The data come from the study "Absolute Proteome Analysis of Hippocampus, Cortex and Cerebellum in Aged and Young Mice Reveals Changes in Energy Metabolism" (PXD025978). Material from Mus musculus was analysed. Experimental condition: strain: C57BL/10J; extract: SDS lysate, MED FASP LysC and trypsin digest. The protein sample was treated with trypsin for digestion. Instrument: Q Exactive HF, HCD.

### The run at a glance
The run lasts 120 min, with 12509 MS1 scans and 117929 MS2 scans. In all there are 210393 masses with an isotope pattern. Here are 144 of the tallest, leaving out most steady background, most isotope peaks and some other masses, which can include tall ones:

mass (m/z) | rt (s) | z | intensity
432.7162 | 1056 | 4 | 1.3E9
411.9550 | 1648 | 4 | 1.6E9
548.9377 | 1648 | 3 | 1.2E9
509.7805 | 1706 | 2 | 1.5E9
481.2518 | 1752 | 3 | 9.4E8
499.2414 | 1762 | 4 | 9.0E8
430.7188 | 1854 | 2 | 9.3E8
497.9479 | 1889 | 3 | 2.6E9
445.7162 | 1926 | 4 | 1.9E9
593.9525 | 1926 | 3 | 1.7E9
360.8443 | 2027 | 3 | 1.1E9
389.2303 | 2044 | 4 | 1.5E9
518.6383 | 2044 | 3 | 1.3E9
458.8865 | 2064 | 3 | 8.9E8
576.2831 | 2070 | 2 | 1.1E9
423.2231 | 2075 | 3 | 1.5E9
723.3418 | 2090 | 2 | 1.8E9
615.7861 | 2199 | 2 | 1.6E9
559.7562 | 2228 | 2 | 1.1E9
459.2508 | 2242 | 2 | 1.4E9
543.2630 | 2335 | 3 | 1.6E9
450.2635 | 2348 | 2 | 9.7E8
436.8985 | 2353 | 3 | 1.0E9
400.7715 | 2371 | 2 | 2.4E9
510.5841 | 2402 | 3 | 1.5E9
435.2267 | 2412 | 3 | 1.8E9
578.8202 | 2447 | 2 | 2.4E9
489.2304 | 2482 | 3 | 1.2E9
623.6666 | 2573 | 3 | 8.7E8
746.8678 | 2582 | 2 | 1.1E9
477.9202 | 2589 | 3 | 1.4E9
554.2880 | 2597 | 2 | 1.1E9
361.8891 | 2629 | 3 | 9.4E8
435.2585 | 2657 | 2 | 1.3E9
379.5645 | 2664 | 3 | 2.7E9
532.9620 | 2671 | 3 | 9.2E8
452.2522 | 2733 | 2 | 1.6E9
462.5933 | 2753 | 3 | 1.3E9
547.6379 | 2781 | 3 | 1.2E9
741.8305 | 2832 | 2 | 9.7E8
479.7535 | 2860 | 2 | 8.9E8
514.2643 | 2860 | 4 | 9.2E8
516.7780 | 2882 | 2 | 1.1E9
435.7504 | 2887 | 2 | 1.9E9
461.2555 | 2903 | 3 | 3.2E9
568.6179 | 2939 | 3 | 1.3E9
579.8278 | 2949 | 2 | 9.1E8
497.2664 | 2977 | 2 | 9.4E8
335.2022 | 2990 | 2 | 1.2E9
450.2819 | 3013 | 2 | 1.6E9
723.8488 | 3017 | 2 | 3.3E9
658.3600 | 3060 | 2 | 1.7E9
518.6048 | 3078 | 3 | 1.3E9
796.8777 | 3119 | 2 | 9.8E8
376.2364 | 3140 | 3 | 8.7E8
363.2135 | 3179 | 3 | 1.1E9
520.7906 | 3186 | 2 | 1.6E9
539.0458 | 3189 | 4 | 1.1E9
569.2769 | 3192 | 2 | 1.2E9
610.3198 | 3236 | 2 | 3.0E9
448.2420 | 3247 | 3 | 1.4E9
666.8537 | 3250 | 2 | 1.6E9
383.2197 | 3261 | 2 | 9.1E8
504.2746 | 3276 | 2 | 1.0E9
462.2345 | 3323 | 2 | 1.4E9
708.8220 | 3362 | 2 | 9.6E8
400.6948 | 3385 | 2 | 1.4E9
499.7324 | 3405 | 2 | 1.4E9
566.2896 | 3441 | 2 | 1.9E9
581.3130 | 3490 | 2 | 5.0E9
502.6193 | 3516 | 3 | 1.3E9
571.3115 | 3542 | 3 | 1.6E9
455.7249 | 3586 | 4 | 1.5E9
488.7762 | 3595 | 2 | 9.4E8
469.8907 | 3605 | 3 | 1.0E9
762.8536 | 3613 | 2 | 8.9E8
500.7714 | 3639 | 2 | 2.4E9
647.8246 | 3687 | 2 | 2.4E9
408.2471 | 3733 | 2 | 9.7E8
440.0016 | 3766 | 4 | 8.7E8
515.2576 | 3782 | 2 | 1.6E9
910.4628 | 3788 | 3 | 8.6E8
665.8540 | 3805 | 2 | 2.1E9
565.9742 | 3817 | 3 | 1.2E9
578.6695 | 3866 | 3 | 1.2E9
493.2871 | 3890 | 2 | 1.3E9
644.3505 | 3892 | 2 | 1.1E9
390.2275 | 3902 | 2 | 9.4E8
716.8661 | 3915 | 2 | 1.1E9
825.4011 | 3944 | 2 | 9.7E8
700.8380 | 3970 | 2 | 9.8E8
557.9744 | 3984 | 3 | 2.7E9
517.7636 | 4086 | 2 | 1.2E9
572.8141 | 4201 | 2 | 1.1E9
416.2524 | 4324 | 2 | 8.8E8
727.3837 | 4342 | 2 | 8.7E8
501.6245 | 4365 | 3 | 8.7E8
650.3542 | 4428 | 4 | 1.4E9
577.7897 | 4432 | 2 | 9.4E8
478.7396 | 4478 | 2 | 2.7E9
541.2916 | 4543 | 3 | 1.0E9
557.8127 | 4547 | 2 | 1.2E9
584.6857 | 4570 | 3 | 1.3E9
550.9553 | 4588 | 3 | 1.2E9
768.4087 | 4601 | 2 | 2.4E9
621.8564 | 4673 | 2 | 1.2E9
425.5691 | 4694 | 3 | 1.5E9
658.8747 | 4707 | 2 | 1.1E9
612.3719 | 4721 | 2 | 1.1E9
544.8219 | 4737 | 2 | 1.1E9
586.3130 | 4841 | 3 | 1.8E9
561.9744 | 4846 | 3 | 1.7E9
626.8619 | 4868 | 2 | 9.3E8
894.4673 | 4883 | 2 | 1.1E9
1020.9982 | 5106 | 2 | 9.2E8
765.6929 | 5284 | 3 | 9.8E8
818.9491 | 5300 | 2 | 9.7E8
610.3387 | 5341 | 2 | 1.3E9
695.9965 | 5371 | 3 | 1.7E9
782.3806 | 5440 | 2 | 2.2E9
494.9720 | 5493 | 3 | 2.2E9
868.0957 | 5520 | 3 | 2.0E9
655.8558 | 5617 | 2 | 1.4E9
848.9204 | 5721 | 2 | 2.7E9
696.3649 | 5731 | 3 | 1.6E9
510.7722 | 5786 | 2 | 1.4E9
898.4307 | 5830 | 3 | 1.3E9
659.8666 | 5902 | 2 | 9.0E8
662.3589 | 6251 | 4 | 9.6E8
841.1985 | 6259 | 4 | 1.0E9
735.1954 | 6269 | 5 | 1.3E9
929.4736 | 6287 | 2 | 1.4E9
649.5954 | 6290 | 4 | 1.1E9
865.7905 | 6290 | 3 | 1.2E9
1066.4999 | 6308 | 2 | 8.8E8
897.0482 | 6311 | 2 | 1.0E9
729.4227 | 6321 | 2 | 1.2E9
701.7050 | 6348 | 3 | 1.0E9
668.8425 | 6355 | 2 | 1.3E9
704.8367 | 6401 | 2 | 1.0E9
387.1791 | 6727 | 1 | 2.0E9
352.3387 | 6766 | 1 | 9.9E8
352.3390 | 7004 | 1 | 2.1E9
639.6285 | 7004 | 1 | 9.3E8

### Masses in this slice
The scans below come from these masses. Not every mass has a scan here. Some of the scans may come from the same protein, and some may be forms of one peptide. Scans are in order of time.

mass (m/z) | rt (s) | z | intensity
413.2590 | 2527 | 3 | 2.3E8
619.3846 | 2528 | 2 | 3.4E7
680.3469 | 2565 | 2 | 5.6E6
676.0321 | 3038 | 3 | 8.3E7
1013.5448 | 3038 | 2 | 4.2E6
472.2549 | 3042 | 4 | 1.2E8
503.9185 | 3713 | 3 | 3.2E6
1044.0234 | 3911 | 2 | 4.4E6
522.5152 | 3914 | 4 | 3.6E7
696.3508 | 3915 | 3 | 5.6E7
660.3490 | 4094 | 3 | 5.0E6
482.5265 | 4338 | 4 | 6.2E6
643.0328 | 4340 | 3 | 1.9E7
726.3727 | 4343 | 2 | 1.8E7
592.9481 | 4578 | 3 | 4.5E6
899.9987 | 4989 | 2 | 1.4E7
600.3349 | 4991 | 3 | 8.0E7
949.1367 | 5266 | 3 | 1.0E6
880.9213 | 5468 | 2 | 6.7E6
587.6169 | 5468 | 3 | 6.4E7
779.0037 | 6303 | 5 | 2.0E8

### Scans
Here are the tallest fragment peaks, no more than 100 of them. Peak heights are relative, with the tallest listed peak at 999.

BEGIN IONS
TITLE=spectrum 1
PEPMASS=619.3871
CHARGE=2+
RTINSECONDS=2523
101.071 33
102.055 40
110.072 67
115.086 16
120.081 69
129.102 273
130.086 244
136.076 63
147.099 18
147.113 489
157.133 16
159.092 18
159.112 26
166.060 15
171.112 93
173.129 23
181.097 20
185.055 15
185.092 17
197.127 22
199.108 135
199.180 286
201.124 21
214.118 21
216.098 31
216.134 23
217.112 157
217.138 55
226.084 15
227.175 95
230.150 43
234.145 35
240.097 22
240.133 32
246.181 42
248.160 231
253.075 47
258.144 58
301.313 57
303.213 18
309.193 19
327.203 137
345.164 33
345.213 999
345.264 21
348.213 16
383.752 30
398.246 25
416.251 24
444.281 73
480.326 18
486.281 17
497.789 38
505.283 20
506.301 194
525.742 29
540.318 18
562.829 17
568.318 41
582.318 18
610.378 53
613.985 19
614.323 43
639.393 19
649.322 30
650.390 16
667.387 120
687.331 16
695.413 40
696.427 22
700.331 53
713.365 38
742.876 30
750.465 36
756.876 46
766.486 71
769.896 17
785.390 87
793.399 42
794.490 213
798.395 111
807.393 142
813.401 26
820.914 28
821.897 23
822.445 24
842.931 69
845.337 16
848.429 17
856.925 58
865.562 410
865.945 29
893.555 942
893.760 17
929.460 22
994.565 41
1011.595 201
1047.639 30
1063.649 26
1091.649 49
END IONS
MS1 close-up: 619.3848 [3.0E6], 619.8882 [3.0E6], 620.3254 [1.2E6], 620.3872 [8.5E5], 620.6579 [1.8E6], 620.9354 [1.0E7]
Leading candidate: LIPRNTVVPTK (almost certain)
Annotated peaks:
y1-H2O	129.10
y1-NH3	130.09
y1	147.11
internal PT-CO	171.11
internal TV-CO	173.13
internal PT-H2O	181.10
internal VP	197.13
internal PT	199.11
a2	199.18
internal TV	201.12
internal NT	216.10
b2	227.18
y2-H2O	230.15
y2	248.16
y3-H2O	327.20
y3	345.21
b6(2+)	348.21
y4	444.28
b4	480.33
y9-NH3(2+)	497.79
y9(2+)	506.30
internal PRNTV	568.32
precursor-H2O(2+)	610.38
internal PRNTVV	667.39
b6	695.41
b7	794.49
a8	865.56
b8	893.56
y9-NH3	994.57
y9	1011.60
b10	1091.65

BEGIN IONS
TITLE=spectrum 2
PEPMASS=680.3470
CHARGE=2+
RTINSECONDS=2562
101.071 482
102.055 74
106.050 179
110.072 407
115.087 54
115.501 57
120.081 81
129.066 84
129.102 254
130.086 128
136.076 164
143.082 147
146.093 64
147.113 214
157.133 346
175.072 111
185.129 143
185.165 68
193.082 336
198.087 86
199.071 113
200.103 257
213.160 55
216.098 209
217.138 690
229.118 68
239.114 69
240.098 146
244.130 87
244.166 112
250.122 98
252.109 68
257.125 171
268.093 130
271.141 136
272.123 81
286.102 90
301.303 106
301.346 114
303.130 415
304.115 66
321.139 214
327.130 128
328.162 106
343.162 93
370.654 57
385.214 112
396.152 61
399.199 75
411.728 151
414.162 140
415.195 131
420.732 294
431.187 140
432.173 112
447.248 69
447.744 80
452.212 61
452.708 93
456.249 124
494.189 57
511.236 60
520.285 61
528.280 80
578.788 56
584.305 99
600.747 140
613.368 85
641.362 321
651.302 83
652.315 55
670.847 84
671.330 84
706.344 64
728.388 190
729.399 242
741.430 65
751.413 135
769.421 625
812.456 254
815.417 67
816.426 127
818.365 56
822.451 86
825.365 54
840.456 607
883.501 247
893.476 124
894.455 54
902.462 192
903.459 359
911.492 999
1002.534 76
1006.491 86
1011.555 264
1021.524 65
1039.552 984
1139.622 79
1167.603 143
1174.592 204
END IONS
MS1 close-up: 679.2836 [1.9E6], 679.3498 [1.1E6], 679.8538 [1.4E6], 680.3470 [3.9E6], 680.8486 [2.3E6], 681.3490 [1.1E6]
Leading candidate: EERLLQAAQQSS (almost certain)
Annotated peaks:
imm(Q)	101.07
a1	102.06
y1	106.05
internal AA-CO	115.09
internal AA	143.08
y2-H2O	175.07
y2	193.08
internal QS-H2O	198.09
internal QA	200.10
internal QS	216.10
internal QQ	257.13
internal QAA	271.14
y3-H2O	303.13
y3-NH3	304.12
y3	321.14
internal AQQ	328.16
b6(2+)	385.21
internal QAAQ	399.20
b7-H2O(2+)	411.73
b3	415.20
b7(2+)	420.73
y4-H2O	431.19
y4-NH3	432.17
b8-H2O(2+)	447.25
b8-NH3(2+)	447.74
b8(2+)	456.25
b9(2+)	520.29
b4	528.28
b10(2+)	584.31
a5	613.37
b5	641.36
precursor-H2O(2+)	671.33
a6	741.43
b6-H2O	751.41
b6	769.42
b7-H2O	822.45
b7	840.46
a8	883.50
b8-H2O	893.48
b8-NH3	894.46
b8	911.49
a9	1011.56
b9-H2O	1021.52
b9	1039.55
a10	1139.62
b10	1167.60

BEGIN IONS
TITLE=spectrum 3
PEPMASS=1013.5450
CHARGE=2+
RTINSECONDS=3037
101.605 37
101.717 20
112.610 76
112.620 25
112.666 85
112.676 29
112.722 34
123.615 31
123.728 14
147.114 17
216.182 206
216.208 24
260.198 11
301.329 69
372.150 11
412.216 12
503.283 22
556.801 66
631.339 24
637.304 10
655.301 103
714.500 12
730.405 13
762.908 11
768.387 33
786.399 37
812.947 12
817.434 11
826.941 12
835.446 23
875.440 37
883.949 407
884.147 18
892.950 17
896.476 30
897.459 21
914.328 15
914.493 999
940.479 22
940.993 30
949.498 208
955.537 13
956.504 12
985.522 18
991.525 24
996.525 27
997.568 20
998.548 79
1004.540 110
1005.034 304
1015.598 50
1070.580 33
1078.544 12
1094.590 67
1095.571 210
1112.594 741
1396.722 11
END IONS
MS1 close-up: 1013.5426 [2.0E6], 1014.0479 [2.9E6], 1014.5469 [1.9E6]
Leading candidate: RLIGRTWNDPSVQQDIK (almost certain)
Annotated peaks:
y1	147.11
y2	260.20
internal QQD	372.15
internal PSVQ	412.22
y4	503.28
b9(2+)	556.80
y5	631.34
internal PSVQQD	655.30
y6	730.41
y7	817.43
b15-NH3(2+)	875.44
b15(2+)	883.95
y8-H2O	896.48
y8-NH3	897.46
y8	914.49
b16(2+)	940.48
b8	997.57
precursor-H2O(2+)	1004.54
precursor-NH3(2+)	1005.03
b9-H2O	1094.59
b9-NH3	1095.57
b9	1112.59

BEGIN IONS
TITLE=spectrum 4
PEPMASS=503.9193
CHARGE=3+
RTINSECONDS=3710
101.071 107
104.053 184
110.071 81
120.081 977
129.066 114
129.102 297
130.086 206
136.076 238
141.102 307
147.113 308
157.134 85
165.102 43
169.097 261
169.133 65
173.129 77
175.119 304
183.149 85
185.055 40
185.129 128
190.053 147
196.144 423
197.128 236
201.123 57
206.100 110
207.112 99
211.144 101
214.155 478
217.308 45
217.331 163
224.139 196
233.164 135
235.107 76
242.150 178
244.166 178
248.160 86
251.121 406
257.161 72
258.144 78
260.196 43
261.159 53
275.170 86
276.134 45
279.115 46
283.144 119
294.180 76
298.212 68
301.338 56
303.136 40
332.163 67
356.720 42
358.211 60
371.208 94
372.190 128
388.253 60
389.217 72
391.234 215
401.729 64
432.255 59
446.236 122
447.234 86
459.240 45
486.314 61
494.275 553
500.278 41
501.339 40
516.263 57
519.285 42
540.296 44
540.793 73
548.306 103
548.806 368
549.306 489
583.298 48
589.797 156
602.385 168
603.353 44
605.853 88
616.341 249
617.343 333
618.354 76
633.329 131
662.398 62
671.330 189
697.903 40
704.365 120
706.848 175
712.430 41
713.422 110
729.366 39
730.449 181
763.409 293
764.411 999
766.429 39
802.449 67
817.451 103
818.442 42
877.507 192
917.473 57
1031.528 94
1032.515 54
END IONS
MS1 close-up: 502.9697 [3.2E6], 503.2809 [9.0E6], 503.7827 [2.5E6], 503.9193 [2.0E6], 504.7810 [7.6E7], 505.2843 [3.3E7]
Leading candidate: PAYFNDAQRQATK (almost certain)
Annotated peaks:
imm(Q)	101.07
imm(F)	120.08
y1-H2O	129.10
y1-NH3	130.09
imm(Y)	136.08
a2	141.10
y1	147.11
b2	169.10
y2	248.16
b3	332.16
y7(2+)	401.73
y8(2+)	459.24
y9(2+)	516.26
y10(2+)	589.80
y5	603.35
y11(2+)	671.33
y12(2+)	706.85
y7	802.45
y8	917.47
y9	1031.53

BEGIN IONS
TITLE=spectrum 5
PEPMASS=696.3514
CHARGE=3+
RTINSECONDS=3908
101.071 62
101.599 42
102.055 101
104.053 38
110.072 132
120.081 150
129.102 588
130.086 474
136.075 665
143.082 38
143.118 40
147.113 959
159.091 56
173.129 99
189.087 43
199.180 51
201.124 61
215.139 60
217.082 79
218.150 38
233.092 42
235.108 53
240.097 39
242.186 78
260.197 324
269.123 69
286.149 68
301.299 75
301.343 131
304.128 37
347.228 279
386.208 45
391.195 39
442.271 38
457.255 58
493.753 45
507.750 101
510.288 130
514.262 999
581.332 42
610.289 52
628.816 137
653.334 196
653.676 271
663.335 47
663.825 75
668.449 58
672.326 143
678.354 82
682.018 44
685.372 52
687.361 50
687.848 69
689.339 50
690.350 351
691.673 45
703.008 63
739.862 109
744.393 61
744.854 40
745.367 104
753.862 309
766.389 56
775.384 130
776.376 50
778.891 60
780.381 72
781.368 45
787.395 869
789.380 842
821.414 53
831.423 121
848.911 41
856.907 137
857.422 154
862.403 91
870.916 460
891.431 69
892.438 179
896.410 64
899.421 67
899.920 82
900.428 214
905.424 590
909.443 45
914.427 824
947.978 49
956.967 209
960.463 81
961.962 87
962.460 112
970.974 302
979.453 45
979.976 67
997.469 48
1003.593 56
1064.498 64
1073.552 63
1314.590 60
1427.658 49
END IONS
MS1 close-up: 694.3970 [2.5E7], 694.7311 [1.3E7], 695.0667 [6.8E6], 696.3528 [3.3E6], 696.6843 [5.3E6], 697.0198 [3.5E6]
Leading candidate: ERIDTRNELESYAYSLK (almost certain)
Annotated peaks:
a1	102.06
y1-H2O	129.10
y1-NH3	130.09
imm(Y)	136.08
y1	147.11
internal SL-CO	173.13
internal DT-CO	189.09
internal SL	201.12
internal DT	217.08
internal YA	235.11
y2-H2O	242.19
y2	260.20
b2-NH3	269.12
b2	286.15
y3	347.23
b6(2+)	386.21
b8(2+)	507.75
y4	510.29
b4	514.26
y5	581.33
b10(2+)	628.82
y16(3+)	653.33
b11(2+)	672.33
precursor-H2O(3+)	690.35
y6	744.39
b12-H2O(2+)	744.85
b12(2+)	753.86
b13-H2O(2+)	780.38
y13(2+)	787.40
b13(2+)	789.38
y7	831.42
b14-NH3(2+)	862.40
b14(2+)	870.92
y15-H2O(2+)	892.44
b15-H2O(2+)	905.42
b15(2+)	914.43
y8	960.46
b16-H2O(2+)	961.96
b16-NH3(2+)	962.46
b16(2+)	970.97
b8-NH3	997.47
y9	1073.55

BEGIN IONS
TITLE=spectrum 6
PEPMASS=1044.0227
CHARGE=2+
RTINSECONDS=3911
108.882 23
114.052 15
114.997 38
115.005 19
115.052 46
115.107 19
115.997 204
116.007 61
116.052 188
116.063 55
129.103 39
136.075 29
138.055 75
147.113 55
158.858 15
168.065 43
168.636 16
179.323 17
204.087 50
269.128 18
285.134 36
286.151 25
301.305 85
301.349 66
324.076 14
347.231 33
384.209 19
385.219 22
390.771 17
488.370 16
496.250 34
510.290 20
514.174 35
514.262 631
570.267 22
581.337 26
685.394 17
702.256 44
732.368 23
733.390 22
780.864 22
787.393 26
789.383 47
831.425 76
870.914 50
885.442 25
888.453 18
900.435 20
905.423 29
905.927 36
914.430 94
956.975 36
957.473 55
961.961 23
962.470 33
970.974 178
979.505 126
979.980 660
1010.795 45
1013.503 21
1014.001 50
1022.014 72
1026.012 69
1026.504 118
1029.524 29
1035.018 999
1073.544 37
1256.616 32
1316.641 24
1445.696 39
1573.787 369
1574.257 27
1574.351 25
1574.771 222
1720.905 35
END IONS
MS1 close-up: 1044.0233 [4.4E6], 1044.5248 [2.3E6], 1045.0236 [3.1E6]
Same neutral mass as scan 5, in a different charge state and at about the same time. Recurring here: scan 5's b16(2+), y1, y3, y4, y5, y7, y9 and y13(2+).
Leading candidate: ERIDTRNELESYAYSLK (almost certain)
Annotated peaks:
y1-H2O	129.10
imm(Y)	136.08
y1	147.11
b2-NH3	269.13
b2	286.15
y3	347.23
internal RID	385.22
b4-H2O	496.25
y4	510.29
b4	514.26
y5	581.34
b13-NH3(2+)	780.86
y13(2+)	787.39
b13(2+)	789.38
y7	831.43
b14(2+)	870.91
b7	885.44
b15-H2O(2+)	905.42
b15-NH3(2+)	905.93
b15(2+)	914.43
b16-H2O(2+)	961.96
b16-NH3(2+)	962.47
b16(2+)	970.97
y16(2+)	979.51
precursor-H2O(2+)	1035.02
y9	1073.54
b10	1256.62
y11	1316.64
y13	1573.79

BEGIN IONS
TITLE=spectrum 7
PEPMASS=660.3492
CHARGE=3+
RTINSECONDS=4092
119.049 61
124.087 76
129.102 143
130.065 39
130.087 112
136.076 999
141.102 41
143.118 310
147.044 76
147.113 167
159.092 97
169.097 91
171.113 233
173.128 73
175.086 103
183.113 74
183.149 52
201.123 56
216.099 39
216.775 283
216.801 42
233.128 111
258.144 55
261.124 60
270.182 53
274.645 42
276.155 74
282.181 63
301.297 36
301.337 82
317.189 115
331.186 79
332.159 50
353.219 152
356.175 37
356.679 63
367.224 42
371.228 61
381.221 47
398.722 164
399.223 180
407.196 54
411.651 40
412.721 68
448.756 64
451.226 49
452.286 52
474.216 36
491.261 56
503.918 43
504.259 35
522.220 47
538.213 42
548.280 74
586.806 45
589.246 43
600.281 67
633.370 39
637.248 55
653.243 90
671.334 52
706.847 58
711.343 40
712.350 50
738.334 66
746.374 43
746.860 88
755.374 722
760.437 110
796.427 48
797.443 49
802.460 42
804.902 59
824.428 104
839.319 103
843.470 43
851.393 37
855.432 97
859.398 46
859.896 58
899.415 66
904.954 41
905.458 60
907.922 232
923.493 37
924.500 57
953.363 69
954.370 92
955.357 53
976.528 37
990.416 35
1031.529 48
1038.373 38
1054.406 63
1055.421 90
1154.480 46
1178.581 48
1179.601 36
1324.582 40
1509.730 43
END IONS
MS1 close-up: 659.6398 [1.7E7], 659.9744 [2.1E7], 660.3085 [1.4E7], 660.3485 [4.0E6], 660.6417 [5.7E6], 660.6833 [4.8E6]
Against scan 4, this peptide measures about 469.29 Da heavier. Recurring here: scan 4's y1, y7, y9, y11(2+) and y12(2+).
Leading candidate: AVVTVPAYFNDAQRQATK (almost certain)
Annotated peaks:
y1-H2O	129.10
y1-NH3	130.09
imm(Y)	136.08
a2	143.12
y1	147.11
b2	171.11
b3	270.18
internal PAY	332.16
b4-H2O	353.22
b4	371.23
b5-H2O	452.29
y11(2+)	671.33
y12(2+)	706.85
y13-H2O(2+)	746.37
y13-NH3(2+)	746.86
y13(2+)	755.37
y7	802.46
y14(2+)	804.90
y15(2+)	855.43
y16(2+)	904.95
y16(2+) 13C	905.46
y9	1031.53
y10	1178.58
y13	1509.73

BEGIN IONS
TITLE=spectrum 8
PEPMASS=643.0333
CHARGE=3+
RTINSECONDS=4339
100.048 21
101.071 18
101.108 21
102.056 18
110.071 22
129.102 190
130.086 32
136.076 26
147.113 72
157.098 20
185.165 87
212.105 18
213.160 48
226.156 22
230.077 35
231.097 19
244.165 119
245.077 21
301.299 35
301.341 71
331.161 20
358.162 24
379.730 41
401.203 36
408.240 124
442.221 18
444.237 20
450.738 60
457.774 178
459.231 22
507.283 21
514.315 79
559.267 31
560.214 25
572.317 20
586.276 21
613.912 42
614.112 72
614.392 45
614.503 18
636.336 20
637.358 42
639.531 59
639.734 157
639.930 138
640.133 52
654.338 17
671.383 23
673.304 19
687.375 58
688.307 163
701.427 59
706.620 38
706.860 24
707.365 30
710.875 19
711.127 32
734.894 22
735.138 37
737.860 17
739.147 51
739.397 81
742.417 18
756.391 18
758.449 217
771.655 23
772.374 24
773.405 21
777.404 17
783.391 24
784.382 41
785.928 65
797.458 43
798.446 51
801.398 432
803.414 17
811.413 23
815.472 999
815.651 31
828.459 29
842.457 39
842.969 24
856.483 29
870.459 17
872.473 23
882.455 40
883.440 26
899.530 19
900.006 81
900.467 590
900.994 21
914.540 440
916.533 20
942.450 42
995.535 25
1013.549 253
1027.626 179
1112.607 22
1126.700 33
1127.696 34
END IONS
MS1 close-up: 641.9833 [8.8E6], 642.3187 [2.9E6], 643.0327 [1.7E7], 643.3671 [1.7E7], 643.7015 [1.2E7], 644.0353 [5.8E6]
Leading candidate: KSDIDEIVLVGGSTRIPK (almost certain)
Annotated peaks:
a1	101.11
imm(E)	102.06
y1-H2O	129.10
y1-NH3	130.09
y1	147.11
internal VG	157.10
internal IV-CO	185.17
internal IV	213.16
y2-H2O	226.16
y2	244.17
internal DE	245.08
b3	331.16
internal IDE	358.16
y7(2+)	379.73
b7(2+)	401.20
y8(2+)	408.24
b8-NH3(2+)	442.22
b4	444.24
b8(2+)	450.74
y9(2+)	457.77
b9(2+)	507.28
y10(2+)	514.32
b5	559.27
y5	614.39
precursor-NH3(3+)	637.36
b6	688.31
y6	701.43
y14(2+)	742.42
y7	758.45
a7	773.41
b15-NH3(2+)	777.40
b7-H2O	783.39
b7-NH3	784.38
b15(2+)	785.93
y8-H2O	797.46
y8-NH3	798.45
b7	801.40
y8	815.47
b16(2+)	842.46
y16(2+)	856.48
a8	872.47
b8-H2O	882.46
b8-NH3	883.44
y17(2+)	900.01
b8	900.47
y9	914.54
b9-H2O	995.54
b9	1013.55
y10	1027.63
b10	1112.61
y11	1126.70
y11 13C	1127.70

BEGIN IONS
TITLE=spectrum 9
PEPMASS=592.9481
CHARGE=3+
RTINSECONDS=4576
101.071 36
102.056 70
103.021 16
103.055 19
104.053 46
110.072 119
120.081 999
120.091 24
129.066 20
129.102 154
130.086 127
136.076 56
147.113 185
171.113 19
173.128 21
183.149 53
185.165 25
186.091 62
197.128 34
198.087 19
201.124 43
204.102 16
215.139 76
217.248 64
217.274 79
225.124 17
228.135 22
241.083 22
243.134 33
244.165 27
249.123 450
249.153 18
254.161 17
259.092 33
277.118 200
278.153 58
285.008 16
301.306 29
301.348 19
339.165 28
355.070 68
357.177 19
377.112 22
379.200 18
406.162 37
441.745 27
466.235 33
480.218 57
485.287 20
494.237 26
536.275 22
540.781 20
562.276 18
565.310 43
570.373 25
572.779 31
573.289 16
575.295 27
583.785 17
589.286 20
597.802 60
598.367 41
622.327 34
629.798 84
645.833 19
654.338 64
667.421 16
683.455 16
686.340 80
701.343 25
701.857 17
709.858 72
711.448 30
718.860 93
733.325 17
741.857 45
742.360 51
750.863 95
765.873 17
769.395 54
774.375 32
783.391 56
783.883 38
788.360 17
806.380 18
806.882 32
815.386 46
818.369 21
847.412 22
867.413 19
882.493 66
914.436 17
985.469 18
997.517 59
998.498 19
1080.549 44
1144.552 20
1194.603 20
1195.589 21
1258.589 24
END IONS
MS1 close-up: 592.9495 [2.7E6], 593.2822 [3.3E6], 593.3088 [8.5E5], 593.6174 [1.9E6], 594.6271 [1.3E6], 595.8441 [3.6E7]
Leading candidate: FEELNM(+15.99)DLFRSTMK (almost certain)
Annotated peaks:
imm(E)	102.06
imm(M)	104.05
imm(F)	120.08
y1-H2O	129.10
y1-NH3	130.09
y1	147.11
internal EL-CO	215.14
internal EL-H2O	225.12
internal LN	228.14
internal EE-H2O	241.08
internal EL	243.13
a2	249.12
internal EE	259.09
b2	277.12
y2	278.15
internal ELN-H2O	339.17
internal ELN	357.18
internal NM(+15.99)D	377.11
y3	379.20
b3	406.16
y7(2+)	441.75
y4	466.24
y9-CH4SO(2+)	540.78
y9(2+)	572.78
y10-CH4SO(2+)	597.80
y5	622.33
y10(2+)	629.80
y11-CH4SO(2+)	654.34
y11(2+)	686.34
y12-CH4SO(2+)	718.86
y12-H2O(2+)	741.86
y12-NH3(2+)	742.36
y12(2+)	750.86
y6	769.40
y13-H2O(2+)	806.38
y13-NH3(2+)	806.88
y13(2+)	815.39
y7	882.49
y8	997.52
y9-CH4SO	1080.55
y9	1144.55
y10	1258.59

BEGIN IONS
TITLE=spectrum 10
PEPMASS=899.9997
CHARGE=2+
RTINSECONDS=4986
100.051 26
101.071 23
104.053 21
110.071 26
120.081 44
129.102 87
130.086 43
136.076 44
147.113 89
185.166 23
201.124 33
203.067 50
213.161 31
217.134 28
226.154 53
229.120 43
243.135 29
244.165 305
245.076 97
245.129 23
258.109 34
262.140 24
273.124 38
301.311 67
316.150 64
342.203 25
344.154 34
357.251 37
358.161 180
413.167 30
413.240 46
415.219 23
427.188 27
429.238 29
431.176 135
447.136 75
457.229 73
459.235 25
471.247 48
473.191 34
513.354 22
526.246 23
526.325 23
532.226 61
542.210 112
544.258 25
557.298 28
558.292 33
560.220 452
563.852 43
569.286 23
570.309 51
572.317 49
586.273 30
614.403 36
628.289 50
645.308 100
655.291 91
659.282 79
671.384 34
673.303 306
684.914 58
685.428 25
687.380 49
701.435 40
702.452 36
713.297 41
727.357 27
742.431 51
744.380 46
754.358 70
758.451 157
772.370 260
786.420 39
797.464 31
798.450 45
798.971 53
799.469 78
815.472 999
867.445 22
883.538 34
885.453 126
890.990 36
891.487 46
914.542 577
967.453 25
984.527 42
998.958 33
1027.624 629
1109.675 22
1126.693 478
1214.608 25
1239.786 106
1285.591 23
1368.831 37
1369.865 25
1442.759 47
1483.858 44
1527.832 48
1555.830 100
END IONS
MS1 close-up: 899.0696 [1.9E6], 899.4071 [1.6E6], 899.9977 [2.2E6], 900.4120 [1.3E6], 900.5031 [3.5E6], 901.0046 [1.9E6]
Compared with scan 8, the neutral mass is about 128.09 Da lighter. Shared peaks include scan 8's y5, y6, y7, y8, y9, y10, y11 and y14(2+). Moved by the same mass: that scan's b3 to 203.07 (b2 here), b4 to 316.15 (b3 here), b5 to 431.18 (b4 here), b6 to 560.22 (b5 here), b7 to 673.30 (b6 here).
Leading candidate: SDIDEIVLVGGSTRIPK (almost certain)
Annotated peaks:
y1-H2O	129.10
y1-NH3	130.09
y1	147.11
internal IV-CO	185.17
internal DI-CO	201.12
b2	203.07
internal IV	213.16
y2-H2O	226.15
internal DI	229.12
internal EI	243.14
y2	244.17
internal DE	245.08
b3	316.15
internal EIV	342.20
y3	357.25
internal IDE	358.16
b4-H2O	413.17
b4	431.18
internal DEIV	457.23
internal IDEI	471.25
internal DIDE	473.19
y4	513.35
a5	532.23
b5-H2O	542.21
b5	560.22
y11(2+)	563.85
y5	614.40
a6	645.31
b6-H2O	655.29
b6	673.30
y13(2+)	684.91
y6	701.44
y14(2+)	742.43
a7	744.38
b7-H2O	754.36
y7	758.45
b7	772.37
y8-H2O	797.46
y8-NH3	798.45
y15(2+)	798.97
y15(2+) 13C	799.47
y8	815.47
b8-H2O	867.45
b8	885.45
precursor-H2O(2+)	890.99
precursor-NH3(2+)	891.49
y9	914.54
b9	984.53
y10	1027.62
y11-NH3	1109.68
y11	1126.69
y12	1239.79
y13	1368.83
b14	1442.76
y14	1483.86
a15	1527.83
b15	1555.83

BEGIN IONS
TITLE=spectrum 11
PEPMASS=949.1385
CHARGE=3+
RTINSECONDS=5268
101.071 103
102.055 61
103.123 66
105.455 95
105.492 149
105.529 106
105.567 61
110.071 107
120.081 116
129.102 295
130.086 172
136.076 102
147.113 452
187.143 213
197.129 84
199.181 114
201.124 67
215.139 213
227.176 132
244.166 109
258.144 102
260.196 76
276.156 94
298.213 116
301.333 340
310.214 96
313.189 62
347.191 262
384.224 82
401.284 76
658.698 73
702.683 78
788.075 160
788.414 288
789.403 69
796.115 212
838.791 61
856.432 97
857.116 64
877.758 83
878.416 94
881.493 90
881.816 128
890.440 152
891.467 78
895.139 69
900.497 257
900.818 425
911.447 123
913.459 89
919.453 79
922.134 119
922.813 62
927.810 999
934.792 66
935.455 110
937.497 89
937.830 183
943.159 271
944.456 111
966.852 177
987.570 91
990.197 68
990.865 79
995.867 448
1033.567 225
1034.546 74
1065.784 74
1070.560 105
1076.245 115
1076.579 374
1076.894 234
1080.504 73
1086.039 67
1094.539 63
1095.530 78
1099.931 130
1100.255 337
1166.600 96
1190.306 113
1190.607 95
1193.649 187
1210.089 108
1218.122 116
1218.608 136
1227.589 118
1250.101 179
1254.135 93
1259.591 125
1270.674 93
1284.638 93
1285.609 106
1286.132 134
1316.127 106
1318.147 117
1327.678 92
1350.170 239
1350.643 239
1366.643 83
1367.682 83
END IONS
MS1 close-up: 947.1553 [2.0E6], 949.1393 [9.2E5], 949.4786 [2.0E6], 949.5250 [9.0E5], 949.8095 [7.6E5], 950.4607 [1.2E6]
Leading candidate: ITITNDQNRLTPEEIERM(+15.99)VNDAEK (highly likely)
Annotated peaks:
imm(Q)	101.07
imm(E)	102.06
y1-H2O	129.10
y1-NH3	130.09
y1	147.11
a2	187.14
b2-H2O	197.13
b2	215.14
y2-H2O	258.14
y2	276.16
b3-H2O	310.21
y3	347.19
y22(3+)	877.76
y23(3+)	911.45
b18(2+)	1086.04
y18(2+)	1094.54
y21-CH4SO(2+)	1227.59
b21(2+)	1250.10
y21(2+)	1259.59
b11	1270.67
b22(2+)	1285.61
y22(2+)	1316.13
b23(2+)	1350.17
y23(2+)	1366.64

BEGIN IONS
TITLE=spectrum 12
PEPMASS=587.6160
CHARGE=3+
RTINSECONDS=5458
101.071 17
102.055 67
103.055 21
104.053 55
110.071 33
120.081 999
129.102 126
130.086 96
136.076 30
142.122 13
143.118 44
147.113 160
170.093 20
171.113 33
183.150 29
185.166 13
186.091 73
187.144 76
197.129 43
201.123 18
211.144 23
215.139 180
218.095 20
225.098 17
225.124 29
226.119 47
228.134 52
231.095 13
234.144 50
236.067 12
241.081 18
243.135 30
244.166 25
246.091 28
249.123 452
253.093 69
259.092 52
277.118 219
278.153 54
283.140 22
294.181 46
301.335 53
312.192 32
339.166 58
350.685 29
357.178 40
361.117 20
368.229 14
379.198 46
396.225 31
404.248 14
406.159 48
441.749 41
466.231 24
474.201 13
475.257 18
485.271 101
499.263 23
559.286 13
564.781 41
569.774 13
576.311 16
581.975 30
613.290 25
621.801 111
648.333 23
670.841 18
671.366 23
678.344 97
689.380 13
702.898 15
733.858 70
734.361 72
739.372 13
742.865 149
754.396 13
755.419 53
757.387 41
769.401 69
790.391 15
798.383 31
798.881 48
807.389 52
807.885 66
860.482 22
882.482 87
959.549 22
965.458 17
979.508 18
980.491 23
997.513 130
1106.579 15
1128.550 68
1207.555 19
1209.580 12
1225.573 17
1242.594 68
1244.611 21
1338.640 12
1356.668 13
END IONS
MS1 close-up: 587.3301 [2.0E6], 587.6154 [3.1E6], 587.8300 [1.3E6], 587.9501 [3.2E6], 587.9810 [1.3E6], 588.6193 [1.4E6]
Against scan 9, the neutral mass is about 16.00 Da lighter. Recurring here: that scan's y1, y2, y3, y4, y6, y7, y7(2+) and y8. Shifted by that mass, divided by the ion's charge: scan 9's y9 to 1128.55, y9(2+) to 564.78, y10 to 1242.59, y10(2+) to 621.80, y11(2+) to 678.34.
Leading candidate: FEELNMDLFRSTMK (almost certain)
Annotated peaks:
imm(E)	102.06
imm(M)	104.05
imm(F)	120.08
y1-H2O	129.10
y1-NH3	130.09
y1	147.11
internal EL-CO	215.14
internal NM-CO	218.10
internal EL-H2O	225.12
internal LN	228.13
internal EE-CO	231.10
internal EE-H2O	241.08
internal EL	243.14
internal NM	246.09
a2	249.12
internal EE	259.09
b2	277.12
y2	278.15
internal ELN-H2O	339.17
internal ELN	357.18
internal NMD	361.12
y3	379.20
b3	406.16
y7(2+)	441.75
y4	466.23
internal LNMD	474.20
y8(2+)	499.26
y9(2+)	564.78
y10-NH3(2+)	613.29
y10(2+)	621.80
y11(2+)	678.34
y12-H2O(2+)	733.86
y12-NH3(2+)	734.36
y12(2+)	742.87
y6	769.40
y13-H2O(2+)	798.38
y13-NH3(2+)	798.88
y13(2+)	807.39
y13(2+) 13C	807.89
y7	882.48
y8-H2O	979.51
y8-NH3	980.49
y8	997.51
y9	1128.55
y10-NH3	1225.57
y10	1242.59
y11-NH3	1338.64

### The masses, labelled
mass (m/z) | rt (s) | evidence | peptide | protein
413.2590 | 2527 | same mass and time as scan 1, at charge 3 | LIPRNTVVPTK | Hspa5
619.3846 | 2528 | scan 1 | LIPRNTVVPTK | Hspa5
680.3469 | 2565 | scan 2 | EERLLQAAQQSS | Pet100
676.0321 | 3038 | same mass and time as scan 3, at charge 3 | RLIGRTWNDPSVQQDIK | Hspa5
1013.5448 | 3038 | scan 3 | RLIGRTWNDPSVQQDIK | Hspa5
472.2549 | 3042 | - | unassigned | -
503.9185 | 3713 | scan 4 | PAYFNDAQRQATK | Hspa5
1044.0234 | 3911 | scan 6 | ERIDTRNELESYAYSLK | Hspa5
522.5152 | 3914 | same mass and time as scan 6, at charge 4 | ERIDTRNELESYAYSLK | Hspa5
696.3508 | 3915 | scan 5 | ERIDTRNELESYAYSLK | Hspa5
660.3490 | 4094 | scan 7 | AVVTVPAYFNDAQRQATK | Hspa5
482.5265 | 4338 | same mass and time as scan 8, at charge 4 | KSDIDEIVLVGGSTRIPK | Hspa5
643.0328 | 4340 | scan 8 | KSDIDEIVLVGGSTRIPK | Hspa5
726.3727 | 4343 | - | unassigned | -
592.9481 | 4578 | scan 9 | FEELNM(+15.99)DLFRSTMK | Hspa5
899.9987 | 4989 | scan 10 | SDIDEIVLVGGSTRIPK | Hspa5
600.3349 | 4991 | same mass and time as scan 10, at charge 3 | SDIDEIVLVGGSTRIPK | Hspa5
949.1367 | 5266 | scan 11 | ITITNDQNRLTPEEIERM(+15.99)VNDAEK | Hspa5
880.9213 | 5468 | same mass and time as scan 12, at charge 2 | FEELNMDLFRSTMK | Hspa5
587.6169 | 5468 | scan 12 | FEELNMDLFRSTMK | Hspa5
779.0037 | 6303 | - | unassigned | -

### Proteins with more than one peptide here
- Scans 1, 3, 4, 5, 6, 7, 8, 9, 10, 11 and 12: 9 peptides of Endoplasmic reticulum chaperone BiP (Hspa5, P20029). These scans cover residues 98-114, 169-186, 328-341, 354-371, 437-447, 525-548 and 558-574 of its 655 residues.